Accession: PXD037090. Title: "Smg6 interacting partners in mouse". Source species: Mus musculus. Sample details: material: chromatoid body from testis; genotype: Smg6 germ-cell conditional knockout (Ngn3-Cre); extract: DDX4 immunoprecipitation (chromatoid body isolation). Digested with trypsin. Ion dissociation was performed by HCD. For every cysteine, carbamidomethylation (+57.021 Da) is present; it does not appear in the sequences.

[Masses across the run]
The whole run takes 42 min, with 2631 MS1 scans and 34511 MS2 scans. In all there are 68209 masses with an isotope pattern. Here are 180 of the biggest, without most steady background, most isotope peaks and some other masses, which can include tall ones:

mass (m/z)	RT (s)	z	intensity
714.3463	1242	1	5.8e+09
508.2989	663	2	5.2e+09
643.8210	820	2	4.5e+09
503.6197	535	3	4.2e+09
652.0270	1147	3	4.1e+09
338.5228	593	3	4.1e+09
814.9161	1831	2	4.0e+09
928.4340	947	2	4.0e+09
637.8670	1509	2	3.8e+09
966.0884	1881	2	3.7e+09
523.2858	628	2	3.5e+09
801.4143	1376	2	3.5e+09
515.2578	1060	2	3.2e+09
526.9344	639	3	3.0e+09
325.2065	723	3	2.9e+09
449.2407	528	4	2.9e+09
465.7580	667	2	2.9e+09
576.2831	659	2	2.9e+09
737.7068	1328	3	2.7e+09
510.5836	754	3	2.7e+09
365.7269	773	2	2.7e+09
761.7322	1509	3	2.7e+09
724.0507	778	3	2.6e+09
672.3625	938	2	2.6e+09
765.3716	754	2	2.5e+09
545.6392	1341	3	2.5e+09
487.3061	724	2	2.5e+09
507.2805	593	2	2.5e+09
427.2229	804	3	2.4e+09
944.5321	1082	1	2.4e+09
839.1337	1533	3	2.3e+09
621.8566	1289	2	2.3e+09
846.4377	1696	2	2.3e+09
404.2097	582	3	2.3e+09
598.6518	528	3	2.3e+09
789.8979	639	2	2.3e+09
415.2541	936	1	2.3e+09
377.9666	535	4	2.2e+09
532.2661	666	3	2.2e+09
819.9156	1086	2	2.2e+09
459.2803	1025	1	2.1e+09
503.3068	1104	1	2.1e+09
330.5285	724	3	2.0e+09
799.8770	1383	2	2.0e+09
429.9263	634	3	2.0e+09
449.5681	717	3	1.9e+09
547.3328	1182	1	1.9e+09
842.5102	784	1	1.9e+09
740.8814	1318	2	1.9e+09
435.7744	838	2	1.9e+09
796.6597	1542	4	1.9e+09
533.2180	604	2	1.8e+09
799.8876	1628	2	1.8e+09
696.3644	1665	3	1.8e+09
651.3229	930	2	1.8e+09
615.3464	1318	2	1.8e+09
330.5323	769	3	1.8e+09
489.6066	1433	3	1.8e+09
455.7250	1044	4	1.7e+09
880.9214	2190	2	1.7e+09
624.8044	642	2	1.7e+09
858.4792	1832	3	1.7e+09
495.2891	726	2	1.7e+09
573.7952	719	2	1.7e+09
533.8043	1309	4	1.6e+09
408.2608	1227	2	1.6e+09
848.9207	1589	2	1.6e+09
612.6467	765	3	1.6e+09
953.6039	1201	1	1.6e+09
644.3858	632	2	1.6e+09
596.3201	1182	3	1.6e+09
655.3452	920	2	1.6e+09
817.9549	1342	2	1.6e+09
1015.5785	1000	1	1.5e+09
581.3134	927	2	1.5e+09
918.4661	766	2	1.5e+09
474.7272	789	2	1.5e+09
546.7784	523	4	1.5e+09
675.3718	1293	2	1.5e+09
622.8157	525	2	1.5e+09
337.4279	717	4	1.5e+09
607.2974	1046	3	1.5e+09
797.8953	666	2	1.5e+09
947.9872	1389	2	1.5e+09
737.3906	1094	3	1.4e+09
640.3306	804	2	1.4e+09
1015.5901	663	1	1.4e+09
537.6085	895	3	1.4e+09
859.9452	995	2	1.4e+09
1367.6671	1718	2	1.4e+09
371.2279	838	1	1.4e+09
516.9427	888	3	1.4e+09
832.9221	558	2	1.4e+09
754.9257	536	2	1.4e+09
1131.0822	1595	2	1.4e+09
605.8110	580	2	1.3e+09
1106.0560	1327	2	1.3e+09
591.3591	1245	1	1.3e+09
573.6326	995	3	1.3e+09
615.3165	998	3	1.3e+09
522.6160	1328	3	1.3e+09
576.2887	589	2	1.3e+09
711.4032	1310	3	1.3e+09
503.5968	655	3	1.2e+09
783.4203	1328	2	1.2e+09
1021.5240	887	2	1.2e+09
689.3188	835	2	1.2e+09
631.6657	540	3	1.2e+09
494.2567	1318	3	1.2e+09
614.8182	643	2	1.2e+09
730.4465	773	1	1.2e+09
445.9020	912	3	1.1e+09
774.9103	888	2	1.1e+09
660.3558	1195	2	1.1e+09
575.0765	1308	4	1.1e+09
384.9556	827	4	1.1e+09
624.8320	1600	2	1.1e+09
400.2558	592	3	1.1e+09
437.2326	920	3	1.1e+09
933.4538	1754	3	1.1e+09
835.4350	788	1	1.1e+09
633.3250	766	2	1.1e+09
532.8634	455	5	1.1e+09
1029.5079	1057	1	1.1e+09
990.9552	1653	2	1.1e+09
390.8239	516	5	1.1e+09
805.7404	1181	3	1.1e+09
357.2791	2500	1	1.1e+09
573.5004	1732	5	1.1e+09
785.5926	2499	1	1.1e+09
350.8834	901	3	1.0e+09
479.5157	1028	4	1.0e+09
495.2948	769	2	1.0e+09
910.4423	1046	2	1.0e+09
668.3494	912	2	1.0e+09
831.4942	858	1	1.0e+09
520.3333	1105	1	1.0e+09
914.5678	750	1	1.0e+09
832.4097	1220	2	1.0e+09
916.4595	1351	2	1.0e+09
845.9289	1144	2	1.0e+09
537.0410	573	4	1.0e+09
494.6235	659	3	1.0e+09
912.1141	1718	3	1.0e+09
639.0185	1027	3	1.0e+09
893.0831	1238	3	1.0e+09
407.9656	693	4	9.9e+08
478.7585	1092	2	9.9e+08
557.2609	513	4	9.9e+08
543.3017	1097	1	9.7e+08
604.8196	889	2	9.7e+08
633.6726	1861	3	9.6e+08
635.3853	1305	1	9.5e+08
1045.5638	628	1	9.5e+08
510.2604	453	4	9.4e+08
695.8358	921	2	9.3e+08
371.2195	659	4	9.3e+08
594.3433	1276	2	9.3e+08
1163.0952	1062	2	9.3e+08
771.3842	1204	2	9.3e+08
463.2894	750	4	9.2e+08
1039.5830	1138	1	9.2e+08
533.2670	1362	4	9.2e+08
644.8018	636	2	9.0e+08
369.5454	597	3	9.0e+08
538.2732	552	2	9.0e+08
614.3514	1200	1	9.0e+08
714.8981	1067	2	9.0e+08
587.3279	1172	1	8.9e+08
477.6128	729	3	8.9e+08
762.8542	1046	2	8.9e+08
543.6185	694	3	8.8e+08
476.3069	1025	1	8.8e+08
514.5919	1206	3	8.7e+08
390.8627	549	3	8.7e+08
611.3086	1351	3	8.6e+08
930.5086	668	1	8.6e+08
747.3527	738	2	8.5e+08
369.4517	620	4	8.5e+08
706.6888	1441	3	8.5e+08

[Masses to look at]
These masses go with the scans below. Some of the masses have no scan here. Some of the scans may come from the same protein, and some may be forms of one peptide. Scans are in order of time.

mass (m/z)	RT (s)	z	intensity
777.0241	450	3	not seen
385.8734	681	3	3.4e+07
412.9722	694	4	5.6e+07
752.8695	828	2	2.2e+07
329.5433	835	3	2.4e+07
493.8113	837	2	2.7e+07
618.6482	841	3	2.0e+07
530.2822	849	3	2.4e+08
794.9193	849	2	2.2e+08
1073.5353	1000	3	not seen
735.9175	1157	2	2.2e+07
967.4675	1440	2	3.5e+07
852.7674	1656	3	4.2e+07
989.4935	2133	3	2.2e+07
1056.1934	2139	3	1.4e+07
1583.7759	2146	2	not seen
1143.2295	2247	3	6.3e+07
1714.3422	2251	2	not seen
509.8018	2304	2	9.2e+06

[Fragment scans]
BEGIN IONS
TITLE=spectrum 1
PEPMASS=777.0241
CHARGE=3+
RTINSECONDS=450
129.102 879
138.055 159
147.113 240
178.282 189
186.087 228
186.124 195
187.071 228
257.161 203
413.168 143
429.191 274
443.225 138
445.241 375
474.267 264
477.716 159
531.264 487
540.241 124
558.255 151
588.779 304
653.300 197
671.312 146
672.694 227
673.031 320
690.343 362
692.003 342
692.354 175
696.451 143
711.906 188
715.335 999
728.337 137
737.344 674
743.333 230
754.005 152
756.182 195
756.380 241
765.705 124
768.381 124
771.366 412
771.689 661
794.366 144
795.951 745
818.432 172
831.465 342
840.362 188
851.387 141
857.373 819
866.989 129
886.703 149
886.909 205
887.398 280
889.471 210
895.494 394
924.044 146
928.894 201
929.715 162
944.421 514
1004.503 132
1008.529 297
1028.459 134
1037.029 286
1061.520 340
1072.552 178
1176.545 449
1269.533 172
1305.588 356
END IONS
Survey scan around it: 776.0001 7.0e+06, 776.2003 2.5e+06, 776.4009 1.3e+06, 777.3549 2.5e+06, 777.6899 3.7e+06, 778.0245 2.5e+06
Plausible peptides: {"ADAGKDANNPAENGDAKTDQAQK": "99%"}
Fragment assignments:
715.335,a8+
129.102,y1-H2O+
857.373,b9+
531.264,y10++
445.241,y8++
690.343,y6+
1061.520,y10+
429.191,b9++
474.267,y4+
147.113,y1+
743.333,b8+
187.071,b2+
889.471,y8+
257.161,y2-H2O+
818.432,y7+
477.716,b10++
558.255,b6+
443.225,b5+
728.337,y14-NH3++
1004.503,y9+
540.241,b6-H2O+

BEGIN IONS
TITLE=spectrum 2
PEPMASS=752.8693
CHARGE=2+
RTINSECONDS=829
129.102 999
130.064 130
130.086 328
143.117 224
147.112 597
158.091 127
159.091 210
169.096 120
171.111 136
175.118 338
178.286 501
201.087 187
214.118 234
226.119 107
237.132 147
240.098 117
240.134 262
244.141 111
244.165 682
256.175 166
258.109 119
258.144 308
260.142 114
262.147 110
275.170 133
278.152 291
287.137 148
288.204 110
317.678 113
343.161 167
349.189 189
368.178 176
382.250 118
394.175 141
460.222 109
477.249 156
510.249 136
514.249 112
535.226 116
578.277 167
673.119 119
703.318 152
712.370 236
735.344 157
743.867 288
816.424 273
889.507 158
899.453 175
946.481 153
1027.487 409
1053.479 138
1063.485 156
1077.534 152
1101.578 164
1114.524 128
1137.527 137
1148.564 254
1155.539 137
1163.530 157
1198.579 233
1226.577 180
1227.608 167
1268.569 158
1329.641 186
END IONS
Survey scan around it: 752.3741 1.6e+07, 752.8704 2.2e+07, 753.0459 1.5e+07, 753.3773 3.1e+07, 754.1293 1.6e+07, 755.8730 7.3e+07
Plausible peptides: {"AAAEVNQEYGLDPK": "75%"}
Fragment assignments:
129.102,y1-H2O+
244.165,y2+
147.112,y1+
130.086,y1-NH3+
743.867,precursor-H2O++
214.118,b3+
343.161,b4+

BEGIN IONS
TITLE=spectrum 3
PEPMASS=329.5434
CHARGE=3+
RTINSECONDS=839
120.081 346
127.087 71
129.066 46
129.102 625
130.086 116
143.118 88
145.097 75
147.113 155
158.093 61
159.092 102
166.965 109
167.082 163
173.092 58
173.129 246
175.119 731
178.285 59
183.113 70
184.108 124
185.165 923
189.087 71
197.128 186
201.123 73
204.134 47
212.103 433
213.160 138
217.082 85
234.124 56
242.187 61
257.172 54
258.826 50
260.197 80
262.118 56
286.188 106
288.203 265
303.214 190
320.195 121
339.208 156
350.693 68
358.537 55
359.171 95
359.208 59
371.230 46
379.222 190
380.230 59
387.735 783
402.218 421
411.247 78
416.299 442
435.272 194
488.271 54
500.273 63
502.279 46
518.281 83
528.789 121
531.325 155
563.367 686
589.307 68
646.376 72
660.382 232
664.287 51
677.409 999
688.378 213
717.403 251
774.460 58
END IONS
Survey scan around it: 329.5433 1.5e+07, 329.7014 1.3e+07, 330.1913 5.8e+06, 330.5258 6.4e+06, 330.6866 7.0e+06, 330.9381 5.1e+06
Plausible peptides: {"IVPNFIKR": "99%"}
Fragment assignments:
677.409,y5+
185.165,a2+
387.735,y6++
175.119,y1+
563.367,y4+
416.299,y3+
212.103,internal-PN
120.081,Imm-F
660.382,y5-NH3+
379.222,y6-NH3++
303.214,y2+
197.128,internal-VP
339.208,y5++
213.160,b2+
184.108,internal-PN-CO
286.188,y2-NH3+
359.171,internal-PNF
242.187,internal-IK
158.093,y1-NH3+
774.460,y6+
262.118,internal-NF
234.124,internal-NF-CO
258.826,y6+++

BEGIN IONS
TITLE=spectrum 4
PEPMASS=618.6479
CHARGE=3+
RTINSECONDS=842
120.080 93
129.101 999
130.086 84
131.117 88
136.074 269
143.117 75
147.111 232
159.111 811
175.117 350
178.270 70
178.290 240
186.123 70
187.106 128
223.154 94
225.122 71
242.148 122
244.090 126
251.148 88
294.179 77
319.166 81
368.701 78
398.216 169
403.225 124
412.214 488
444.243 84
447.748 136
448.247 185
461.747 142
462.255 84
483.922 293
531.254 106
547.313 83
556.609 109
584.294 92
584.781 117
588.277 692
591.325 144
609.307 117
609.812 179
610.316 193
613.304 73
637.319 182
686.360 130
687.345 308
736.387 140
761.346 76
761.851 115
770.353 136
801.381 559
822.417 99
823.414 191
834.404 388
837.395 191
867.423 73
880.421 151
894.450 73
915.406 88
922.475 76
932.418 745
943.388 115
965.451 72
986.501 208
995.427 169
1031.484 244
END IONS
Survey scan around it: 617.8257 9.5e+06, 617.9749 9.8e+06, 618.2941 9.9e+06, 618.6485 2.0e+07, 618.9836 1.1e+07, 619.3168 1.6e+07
Plausible peptides: {"SVKEIEHVMNVGNQNR": "99%"}
Fragment assignments:
159.111,a2+
932.418,y8+
588.277,y5+
801.381,y7+
412.214,b7++
834.404,y14++
175.117,y1+
687.345,y6+
1031.484,y9+
823.414,b7+
461.747,b8++
770.353,y13++
686.360,b6+
187.106,b2+
584.781,y10++
761.851,y13-NH3++
556.609,y14+++
531.254,y4+
584.294,b10++
915.406,y8-NH3+
444.243,b4+
761.346,y13-H2O++
922.475,b8+

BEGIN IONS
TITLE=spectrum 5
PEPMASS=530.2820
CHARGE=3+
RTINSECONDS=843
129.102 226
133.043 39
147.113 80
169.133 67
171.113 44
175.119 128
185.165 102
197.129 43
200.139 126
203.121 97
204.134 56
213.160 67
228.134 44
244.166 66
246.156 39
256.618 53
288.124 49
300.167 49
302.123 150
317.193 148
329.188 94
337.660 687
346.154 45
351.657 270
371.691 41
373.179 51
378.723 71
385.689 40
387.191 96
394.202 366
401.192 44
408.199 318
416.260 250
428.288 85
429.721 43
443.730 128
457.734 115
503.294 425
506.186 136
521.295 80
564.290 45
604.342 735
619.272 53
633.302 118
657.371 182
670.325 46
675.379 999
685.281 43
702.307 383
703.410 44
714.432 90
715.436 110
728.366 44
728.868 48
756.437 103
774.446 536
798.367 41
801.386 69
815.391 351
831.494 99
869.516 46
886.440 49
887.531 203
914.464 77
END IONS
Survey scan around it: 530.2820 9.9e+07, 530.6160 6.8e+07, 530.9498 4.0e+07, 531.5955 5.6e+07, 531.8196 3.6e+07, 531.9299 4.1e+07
Plausible peptides: {"CGKCPVLVATSVAAR": "99%"}
Fragment assignments:
675.379,y7+
604.342,y6+
774.446,y8+
503.294,y5+
702.307,b6+
815.391,b7+
408.199,b7++
351.657,b6++
416.260,y4+
887.531,y9+
657.371,y7-H2O+
302.123,b5++
317.193,y3+
506.186,b4+
175.119,y1+
457.734,b8++
756.437,y8-H2O+
185.165,internal-VL-CO
329.188,y7-H2O++
914.464,b8+
378.723,y8-H2O++
169.133,internal-PV-CO
213.160,internal-VL
300.167,y3-NH3+
869.516,y9-H2O+
346.154,b3+
171.113,internal-VA
685.281,b6-NH3+
197.129,internal-PV
798.367,b7-NH3+
133.043,a1+
246.156,y2+

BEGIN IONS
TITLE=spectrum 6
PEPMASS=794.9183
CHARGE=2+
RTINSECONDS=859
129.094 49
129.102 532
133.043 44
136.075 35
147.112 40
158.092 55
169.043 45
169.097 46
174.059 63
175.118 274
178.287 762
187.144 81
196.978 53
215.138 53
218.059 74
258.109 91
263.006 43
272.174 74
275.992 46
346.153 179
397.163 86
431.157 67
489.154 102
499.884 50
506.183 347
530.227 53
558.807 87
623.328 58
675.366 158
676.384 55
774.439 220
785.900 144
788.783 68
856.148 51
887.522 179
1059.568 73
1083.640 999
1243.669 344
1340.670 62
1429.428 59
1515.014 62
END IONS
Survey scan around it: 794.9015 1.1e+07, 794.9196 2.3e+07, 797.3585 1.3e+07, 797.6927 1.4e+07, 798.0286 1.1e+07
The same neutral mass as scan 5, at another charge and at about the same time. The peaks in common include scan 5's b3+, b4+, y1+, y7+, y8+ and y9+.
Plausible peptides: {"CGKCPVLVATSVAAR": "99%"}
Fragment assignments:
1083.640,y11+
506.183,b4+
1243.669,y12+
175.118,y1+
774.439,y8+
887.522,y9+
346.153,b3+
675.366,y7+
785.900,precursor-H2O++
489.154,b4-NH3+
218.059,b2+
158.092,y1-NH3+
133.043,a1+

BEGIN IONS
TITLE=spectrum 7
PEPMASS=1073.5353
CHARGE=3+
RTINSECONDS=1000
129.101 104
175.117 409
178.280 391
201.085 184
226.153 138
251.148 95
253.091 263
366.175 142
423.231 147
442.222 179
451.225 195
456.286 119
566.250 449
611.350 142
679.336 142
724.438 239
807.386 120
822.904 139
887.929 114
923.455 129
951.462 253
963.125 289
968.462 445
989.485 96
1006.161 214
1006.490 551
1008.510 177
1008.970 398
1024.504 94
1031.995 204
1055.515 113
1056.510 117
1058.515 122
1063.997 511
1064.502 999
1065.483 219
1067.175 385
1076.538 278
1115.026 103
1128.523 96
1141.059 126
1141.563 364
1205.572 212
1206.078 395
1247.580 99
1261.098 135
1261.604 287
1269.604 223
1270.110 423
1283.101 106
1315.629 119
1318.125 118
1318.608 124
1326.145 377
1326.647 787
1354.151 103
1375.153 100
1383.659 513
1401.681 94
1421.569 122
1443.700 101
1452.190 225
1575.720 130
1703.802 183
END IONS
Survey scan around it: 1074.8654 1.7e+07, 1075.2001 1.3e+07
Plausible peptides: {"AEIHDLQEEHIKERQELEQTQNELTR as its M+2 isotope": "98%"}
Fragment assignments:
1326.647,y21++ M+1
1006.490,y24+++ M+1
1383.659,y22++
566.250,b5+
968.462,y23+++
1270.110,y20++ M+1
175.117,y1+
1206.078,y19++ M+1
1067.175,precursor-NH3+++
1326.145,y21++
1141.563,y18++ M+1
1261.604,y20-NH3++ M+1
1076.538,y17++
951.462,y15++
1452.190,y23++
1269.604,y20++
1065.483,b9+
1006.161,y24+++
1205.572,y19++
451.225,b4+
201.085,b2+
423.231,a4+
366.175,internal-IHD
679.336,b6+
822.904,y13++
1261.098,y20-NH3++
1141.059,y18++
807.386,b7+
1315.629,b11+
1443.700,b12+
1375.153,y22-NH3++
989.485,y8+

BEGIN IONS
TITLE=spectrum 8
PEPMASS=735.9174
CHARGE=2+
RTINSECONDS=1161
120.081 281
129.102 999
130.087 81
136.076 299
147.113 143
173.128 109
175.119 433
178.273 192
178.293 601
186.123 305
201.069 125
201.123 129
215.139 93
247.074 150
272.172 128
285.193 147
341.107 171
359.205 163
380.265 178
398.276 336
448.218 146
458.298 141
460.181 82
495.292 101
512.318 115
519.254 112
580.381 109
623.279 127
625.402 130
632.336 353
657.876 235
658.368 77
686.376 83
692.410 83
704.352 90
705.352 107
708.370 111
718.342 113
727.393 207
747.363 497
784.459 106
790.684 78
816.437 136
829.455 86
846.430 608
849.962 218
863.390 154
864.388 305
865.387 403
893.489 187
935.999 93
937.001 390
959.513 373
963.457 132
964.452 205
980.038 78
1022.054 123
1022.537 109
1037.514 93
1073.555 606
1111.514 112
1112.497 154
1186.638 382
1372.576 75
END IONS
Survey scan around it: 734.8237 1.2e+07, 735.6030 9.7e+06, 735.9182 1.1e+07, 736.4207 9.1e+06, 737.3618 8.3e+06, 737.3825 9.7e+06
Plausible peptides: {"VGKLNLVDLAGSER": "99%"}
Fragment assignments:
129.102,a2+
846.430,y8+
1073.555,y10+
747.363,y7+
175.119,y1+
1186.638,y11+
959.513,y9+
632.336,y6+
398.276,b4+
186.123,internal-GK
657.876,y12++
380.265,b4-H2O+
285.193,b3+
448.218,y4+
625.402,b6+
512.318,b5+
519.254,y5+
495.292,b5-NH3+
686.376,y13++

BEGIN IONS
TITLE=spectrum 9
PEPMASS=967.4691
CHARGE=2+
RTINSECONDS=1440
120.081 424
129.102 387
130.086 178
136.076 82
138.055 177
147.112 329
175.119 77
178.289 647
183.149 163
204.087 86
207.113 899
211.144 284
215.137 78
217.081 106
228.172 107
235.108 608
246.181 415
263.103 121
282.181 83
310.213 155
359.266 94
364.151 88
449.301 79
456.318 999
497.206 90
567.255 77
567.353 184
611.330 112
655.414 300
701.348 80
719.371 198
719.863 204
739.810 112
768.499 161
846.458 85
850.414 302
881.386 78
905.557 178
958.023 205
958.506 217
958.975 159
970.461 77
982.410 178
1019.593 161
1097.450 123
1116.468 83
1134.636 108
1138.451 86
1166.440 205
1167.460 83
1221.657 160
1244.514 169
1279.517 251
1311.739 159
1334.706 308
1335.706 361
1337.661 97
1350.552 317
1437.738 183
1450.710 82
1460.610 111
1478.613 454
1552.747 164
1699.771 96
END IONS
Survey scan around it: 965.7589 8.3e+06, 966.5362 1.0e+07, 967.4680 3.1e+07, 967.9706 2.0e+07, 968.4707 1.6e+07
Plausible peptides: {"SFFDTDSDNHLAQPLVK": "99%"}
Fragment assignments:
456.318,y4+
207.113,a2+
235.108,b2+
1478.613,b13+
120.081,Imm-F
246.181,y2+
129.102,y1-H2O+
147.112,y1+
1350.552,b12+
850.414,y15++
655.414,y6+
211.144,internal-PL
1279.517,b11+
1166.440,b10+
719.371,y13++
567.353,y5-NH3+
1437.738,y13+
905.557,y8+
130.086,y1-NH3+
1552.747,y14+
183.149,internal-PL-CO
768.499,y7+
1019.593,y9+
1221.657,y11+
310.213,internal-PLV
263.103,internal-FD
611.330,y11++
739.810,b13++
1460.610,b13-H2O+
1134.636,y10+
228.172,y2-H2O+
217.081,internal-DT
359.266,y3+
497.206,b4+
364.151,internal-FDT
1138.451,a10+

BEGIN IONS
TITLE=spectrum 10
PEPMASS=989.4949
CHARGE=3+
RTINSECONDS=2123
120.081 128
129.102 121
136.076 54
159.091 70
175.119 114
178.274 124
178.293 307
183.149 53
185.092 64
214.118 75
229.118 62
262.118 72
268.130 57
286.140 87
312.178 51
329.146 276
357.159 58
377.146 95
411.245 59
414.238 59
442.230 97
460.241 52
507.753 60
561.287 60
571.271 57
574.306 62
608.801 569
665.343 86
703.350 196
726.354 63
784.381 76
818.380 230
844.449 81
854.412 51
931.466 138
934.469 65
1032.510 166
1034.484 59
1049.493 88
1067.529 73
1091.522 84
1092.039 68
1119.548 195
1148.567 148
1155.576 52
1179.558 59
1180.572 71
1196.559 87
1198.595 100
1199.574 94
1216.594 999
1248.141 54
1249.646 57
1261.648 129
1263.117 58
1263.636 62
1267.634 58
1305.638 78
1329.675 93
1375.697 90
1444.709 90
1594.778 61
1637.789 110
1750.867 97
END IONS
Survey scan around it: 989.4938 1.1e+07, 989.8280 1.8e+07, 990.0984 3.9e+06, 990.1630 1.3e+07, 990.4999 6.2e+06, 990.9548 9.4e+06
Plausible peptides: {"(+43.01)-GLDIENVQHVINFDLPSTIDEYVHR": "85%"}
Fragment assignments:
1216.594,y10+
608.801,y10++
329.146,b3+
818.380,y6+
703.350,y5+
1119.548,y9+
1032.510,y8+
1148.567,b10+
931.466,y7+
1261.648,b11+
120.081,Imm-F
175.119,y1+
1637.789,b14+
1198.595,y20++
442.230,b4+
1750.867,b15+
377.146,internal-NFD
1199.574,y10-NH3+
1329.675,y11+
1375.697,b12+
1444.709,y12+
1049.493,b9+
286.140,internal-PST
665.343,y11++
784.381,b7+
214.118,b2+
262.118,internal-NF
1092.039,y18++
185.092,internal-PS
229.118,internal-LD
574.306,y4+
507.753,y8-H2O++
411.245,y3+
1263.117,y21++
268.130,internal-PST-H2O
571.271,b5+
136.076,Imm-Y
312.178,y2+

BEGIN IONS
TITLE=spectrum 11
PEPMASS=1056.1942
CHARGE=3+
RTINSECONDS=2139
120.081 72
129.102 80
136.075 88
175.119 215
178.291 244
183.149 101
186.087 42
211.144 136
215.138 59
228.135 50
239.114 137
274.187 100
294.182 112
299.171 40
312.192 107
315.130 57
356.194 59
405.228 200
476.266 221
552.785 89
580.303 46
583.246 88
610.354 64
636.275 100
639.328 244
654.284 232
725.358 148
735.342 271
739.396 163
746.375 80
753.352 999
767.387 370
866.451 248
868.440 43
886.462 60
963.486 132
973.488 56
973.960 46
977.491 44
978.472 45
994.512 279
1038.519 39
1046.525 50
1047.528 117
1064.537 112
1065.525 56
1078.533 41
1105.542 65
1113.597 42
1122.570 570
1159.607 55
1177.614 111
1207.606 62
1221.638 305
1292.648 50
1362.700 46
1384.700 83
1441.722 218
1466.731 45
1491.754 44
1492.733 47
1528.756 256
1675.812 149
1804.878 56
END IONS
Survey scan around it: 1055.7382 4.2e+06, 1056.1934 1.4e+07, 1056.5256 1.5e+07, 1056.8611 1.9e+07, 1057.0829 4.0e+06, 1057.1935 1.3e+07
Plausible peptides: {"THTQDAVPLTLGQEFSGYVQQVQYAMVR": "99%"}
Fragment assignments:
753.352,b7+
1122.570,y9+
767.387,y6+
1221.638,y10+
994.512,y8+
735.342,b7-H2O+
1528.756,y13+
866.451,y7+
639.328,y5+
654.284,b6+
476.266,y4+
1441.722,y12+
175.119,y1+
405.228,y3+
1675.812,y14+
725.358,a7+
239.114,b2+
211.144,internal-PL
963.486,b9+
294.182,internal-PLT-H2O
1064.537,b10+
1177.614,b11+
312.192,internal-PLT
183.149,internal-PL-CO
636.275,b6-H2O+
274.187,y2+
583.246,b5+
136.075,Imm-Y
1384.700,y11+
746.375,b14++
120.081,Imm-F
1105.542,y9-NH3+
610.354,internal-PLTLGQ
1207.606,y21++
356.194,internal-VQQ
215.138,internal-LT
315.130,internal-QDA
1804.878,y15+
1159.607,b11-H2O+
1046.525,b10-H2O+
228.135,internal-VQ
580.303,b11-H2O++
1362.700,b13+
977.491,y8-NH3+
1491.754,b14+
186.087,internal-GQ
299.171,internal-LGQ

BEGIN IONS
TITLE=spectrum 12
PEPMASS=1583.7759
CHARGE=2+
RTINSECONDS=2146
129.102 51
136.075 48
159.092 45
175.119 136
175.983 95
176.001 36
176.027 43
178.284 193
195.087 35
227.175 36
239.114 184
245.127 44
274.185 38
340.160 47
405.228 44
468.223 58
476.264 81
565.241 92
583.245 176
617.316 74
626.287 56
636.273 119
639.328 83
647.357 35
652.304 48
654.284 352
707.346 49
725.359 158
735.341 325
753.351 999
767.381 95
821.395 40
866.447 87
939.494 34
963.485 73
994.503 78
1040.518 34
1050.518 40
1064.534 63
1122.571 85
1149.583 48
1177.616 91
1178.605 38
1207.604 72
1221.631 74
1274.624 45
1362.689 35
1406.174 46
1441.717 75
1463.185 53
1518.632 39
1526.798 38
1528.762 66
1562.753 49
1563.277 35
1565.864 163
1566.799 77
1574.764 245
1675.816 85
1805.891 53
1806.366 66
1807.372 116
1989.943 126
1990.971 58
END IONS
Same neutral mass as scan 11, at another charge and at about the same time. The peaks in common include that scan's y7+, y8+, y9+, y10+, y12+, y13+, y14+ and y21++.
Plausible peptides: {"THTQDAVPLTLGQEFSGYVQQVQYAMVR": "90%"}
Fragment assignments:
753.351,b7+
654.284,b6+
735.341,b7-H2O+
1574.764,precursor-H2O++
239.114,b2+
583.245,b5+
725.359,a7+
175.119,y1+
1989.943,y17+
636.273,b6-H2O+
767.381,y6+
565.241,b5-H2O+
1177.616,b11+
866.447,y7+
1675.816,y14+
1122.571,y9+
639.328,y5+
476.264,y4+
994.503,y8+
1441.717,y12+
1221.631,y10+
963.485,b9+
1207.604,y21++
1528.762,y13+
1064.534,b10+
468.223,b4+
626.287,a6+
136.075,Imm-Y
340.160,b3+
405.228,y3+
274.185,y2+
1362.689,b13+

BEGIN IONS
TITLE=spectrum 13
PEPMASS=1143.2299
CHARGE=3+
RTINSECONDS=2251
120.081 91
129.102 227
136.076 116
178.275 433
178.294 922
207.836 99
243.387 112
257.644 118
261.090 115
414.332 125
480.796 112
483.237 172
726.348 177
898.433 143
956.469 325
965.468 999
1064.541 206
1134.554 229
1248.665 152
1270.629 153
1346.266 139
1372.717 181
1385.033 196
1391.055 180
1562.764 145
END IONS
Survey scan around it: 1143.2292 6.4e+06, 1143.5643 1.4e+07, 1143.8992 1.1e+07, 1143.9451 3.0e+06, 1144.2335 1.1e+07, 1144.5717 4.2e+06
Plausible peptides: {"VLSDAQQDVPAWLEEIAFSTYVPPSFSSSTR": "60%"}
Fragment assignments:
965.468,y9+
956.469,b9+
1064.541,y10+
726.348,internal-PAWLEE
483.237,y9++
1562.764,y14+
136.076,Imm-Y
120.081,Imm-F

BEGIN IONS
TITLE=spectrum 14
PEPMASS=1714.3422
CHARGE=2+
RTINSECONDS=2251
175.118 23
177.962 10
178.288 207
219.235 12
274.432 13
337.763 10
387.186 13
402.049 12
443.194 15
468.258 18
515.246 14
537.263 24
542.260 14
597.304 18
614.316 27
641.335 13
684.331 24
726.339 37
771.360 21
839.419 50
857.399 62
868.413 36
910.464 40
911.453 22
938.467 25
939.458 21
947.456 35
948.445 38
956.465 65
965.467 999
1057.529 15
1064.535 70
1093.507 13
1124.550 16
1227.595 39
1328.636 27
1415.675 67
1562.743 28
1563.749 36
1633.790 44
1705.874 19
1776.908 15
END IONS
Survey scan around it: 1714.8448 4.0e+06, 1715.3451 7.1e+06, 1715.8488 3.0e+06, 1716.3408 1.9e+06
Plausible peptides: {"VLSDAQQDVPAWLEEIAFSTYVPPSFSSSTR": "99%"}
Fragment assignments:
965.467,y9+
1064.535,y10+
1415.675,y13+
956.465,b9+
857.399,b8+
1633.790,y15+
1227.595,y11+
948.445,y9-NH3+
726.339,internal-PAWLEE
1563.749,y14+ M+1
868.413,y8+
947.456,y9-H2O+
1562.743,y14+
1328.636,y12+
614.316,b6+
938.467,y17++
684.331,y6+
537.263,y5+
175.118,y1+
771.360,y7+
597.304,internal-PAWLE
468.258,internal-PAWL
1124.550,b11+
387.186,internal-LSDA

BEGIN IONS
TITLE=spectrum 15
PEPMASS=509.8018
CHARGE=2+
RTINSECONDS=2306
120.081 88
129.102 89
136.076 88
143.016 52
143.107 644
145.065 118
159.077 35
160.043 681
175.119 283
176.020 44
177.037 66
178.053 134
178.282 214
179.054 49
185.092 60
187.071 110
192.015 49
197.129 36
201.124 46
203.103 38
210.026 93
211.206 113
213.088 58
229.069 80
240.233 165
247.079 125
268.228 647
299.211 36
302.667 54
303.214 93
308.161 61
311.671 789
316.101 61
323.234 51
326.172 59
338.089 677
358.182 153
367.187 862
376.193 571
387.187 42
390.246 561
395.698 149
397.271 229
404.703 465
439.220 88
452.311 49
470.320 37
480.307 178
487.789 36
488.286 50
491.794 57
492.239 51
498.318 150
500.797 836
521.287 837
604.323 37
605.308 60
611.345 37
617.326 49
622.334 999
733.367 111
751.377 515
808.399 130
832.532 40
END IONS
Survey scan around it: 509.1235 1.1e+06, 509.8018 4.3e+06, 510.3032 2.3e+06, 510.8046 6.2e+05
Plausible peptides: {"(+210.20)-GETMSKR": "90%"}
Fragment assignments:
622.334,y5+
367.187,y6-H2O++
521.287,y4+
500.797,precursor-H2O++
311.671,y5++
268.228,b1+
376.193,y6++
390.246,y3+
751.377,y6+
175.119,y1+
397.271,b2+
480.307,b3-H2O+
240.233,a1+
498.318,b3+
733.367,y6-H2O+
303.214,y2+
605.308,y5-NH3+
302.667,y5-H2O++
611.345,b4-H2O+
470.320,a3+
604.323,y5-H2O+

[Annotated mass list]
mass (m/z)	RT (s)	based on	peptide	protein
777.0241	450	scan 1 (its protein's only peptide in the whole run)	ADAGKDANNPAENGDAKTDQAQK	Hmgn2 (rests on one peptide)
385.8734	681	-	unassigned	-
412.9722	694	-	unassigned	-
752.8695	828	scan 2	AAAEVNQEYGLDPK (uncertain)	Fh, if the peptide is right
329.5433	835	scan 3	IVPNFIKR	Lancl2
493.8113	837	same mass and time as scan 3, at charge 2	IVPNFIKR	Lancl2
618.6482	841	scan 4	SVKEIEHVMNVGNQNR	Kif3b
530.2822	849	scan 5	CGKCPVLVATSVAAR	Ddx4
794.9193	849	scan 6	CGKCPVLVATSVAAR	Ddx4
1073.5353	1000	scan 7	AEIHDLQEEHIKERQELEQTQNELTR as its M+2 isotope	Kif3b
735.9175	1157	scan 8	VGKLNLVDLAGSER	Kif3b (or a close relative)
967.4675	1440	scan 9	SFFDTDSDNHLAQPLVK	Ddx4
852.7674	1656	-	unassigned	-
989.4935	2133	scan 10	(+43.01)-GLDIENVQHVINFDLPSTIDEYVHR	Ddx4
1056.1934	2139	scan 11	THTQDAVPLTLGQEFSGYVQQVQYAMVR	Fh
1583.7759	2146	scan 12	THTQDAVPLTLGQEFSGYVQQVQYAMVR	Fh
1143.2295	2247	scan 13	VLSDAQQDVPAWLEEIAFSTYVPPSFSSSTR (uncertain)	Ddx4, if the peptide is right
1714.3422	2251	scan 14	VLSDAQQDVPAWLEEIAFSTYVPPSFSSSTR	Ddx4
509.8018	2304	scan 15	(+210.20)-GETMSKR	Lancl2

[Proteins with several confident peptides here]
- Scans 3 and 15: 2 peptides of LanC-like protein 2 (Lancl2, Q9JJK2). These scans cover residues 2-8 and 69-76 of its 450 residues.
- Scans 4, 7 and 8: 3 peptides of Kinesin-like protein KIF3B (Kif3b, Q61771). These scans cover residues 186-201, 238-251 and 553-578 of its 747 residues. 1 of the peptides could also come from a close relative.
- Scans 5, 6, 9, 10 and 14: 4 peptides of ATP-dependent RNA helicase DDX4 (Ddx4, Q61496). These scans cover residues 561-600 and 615-662 of its 702 residues. Scan 13 may belong here too.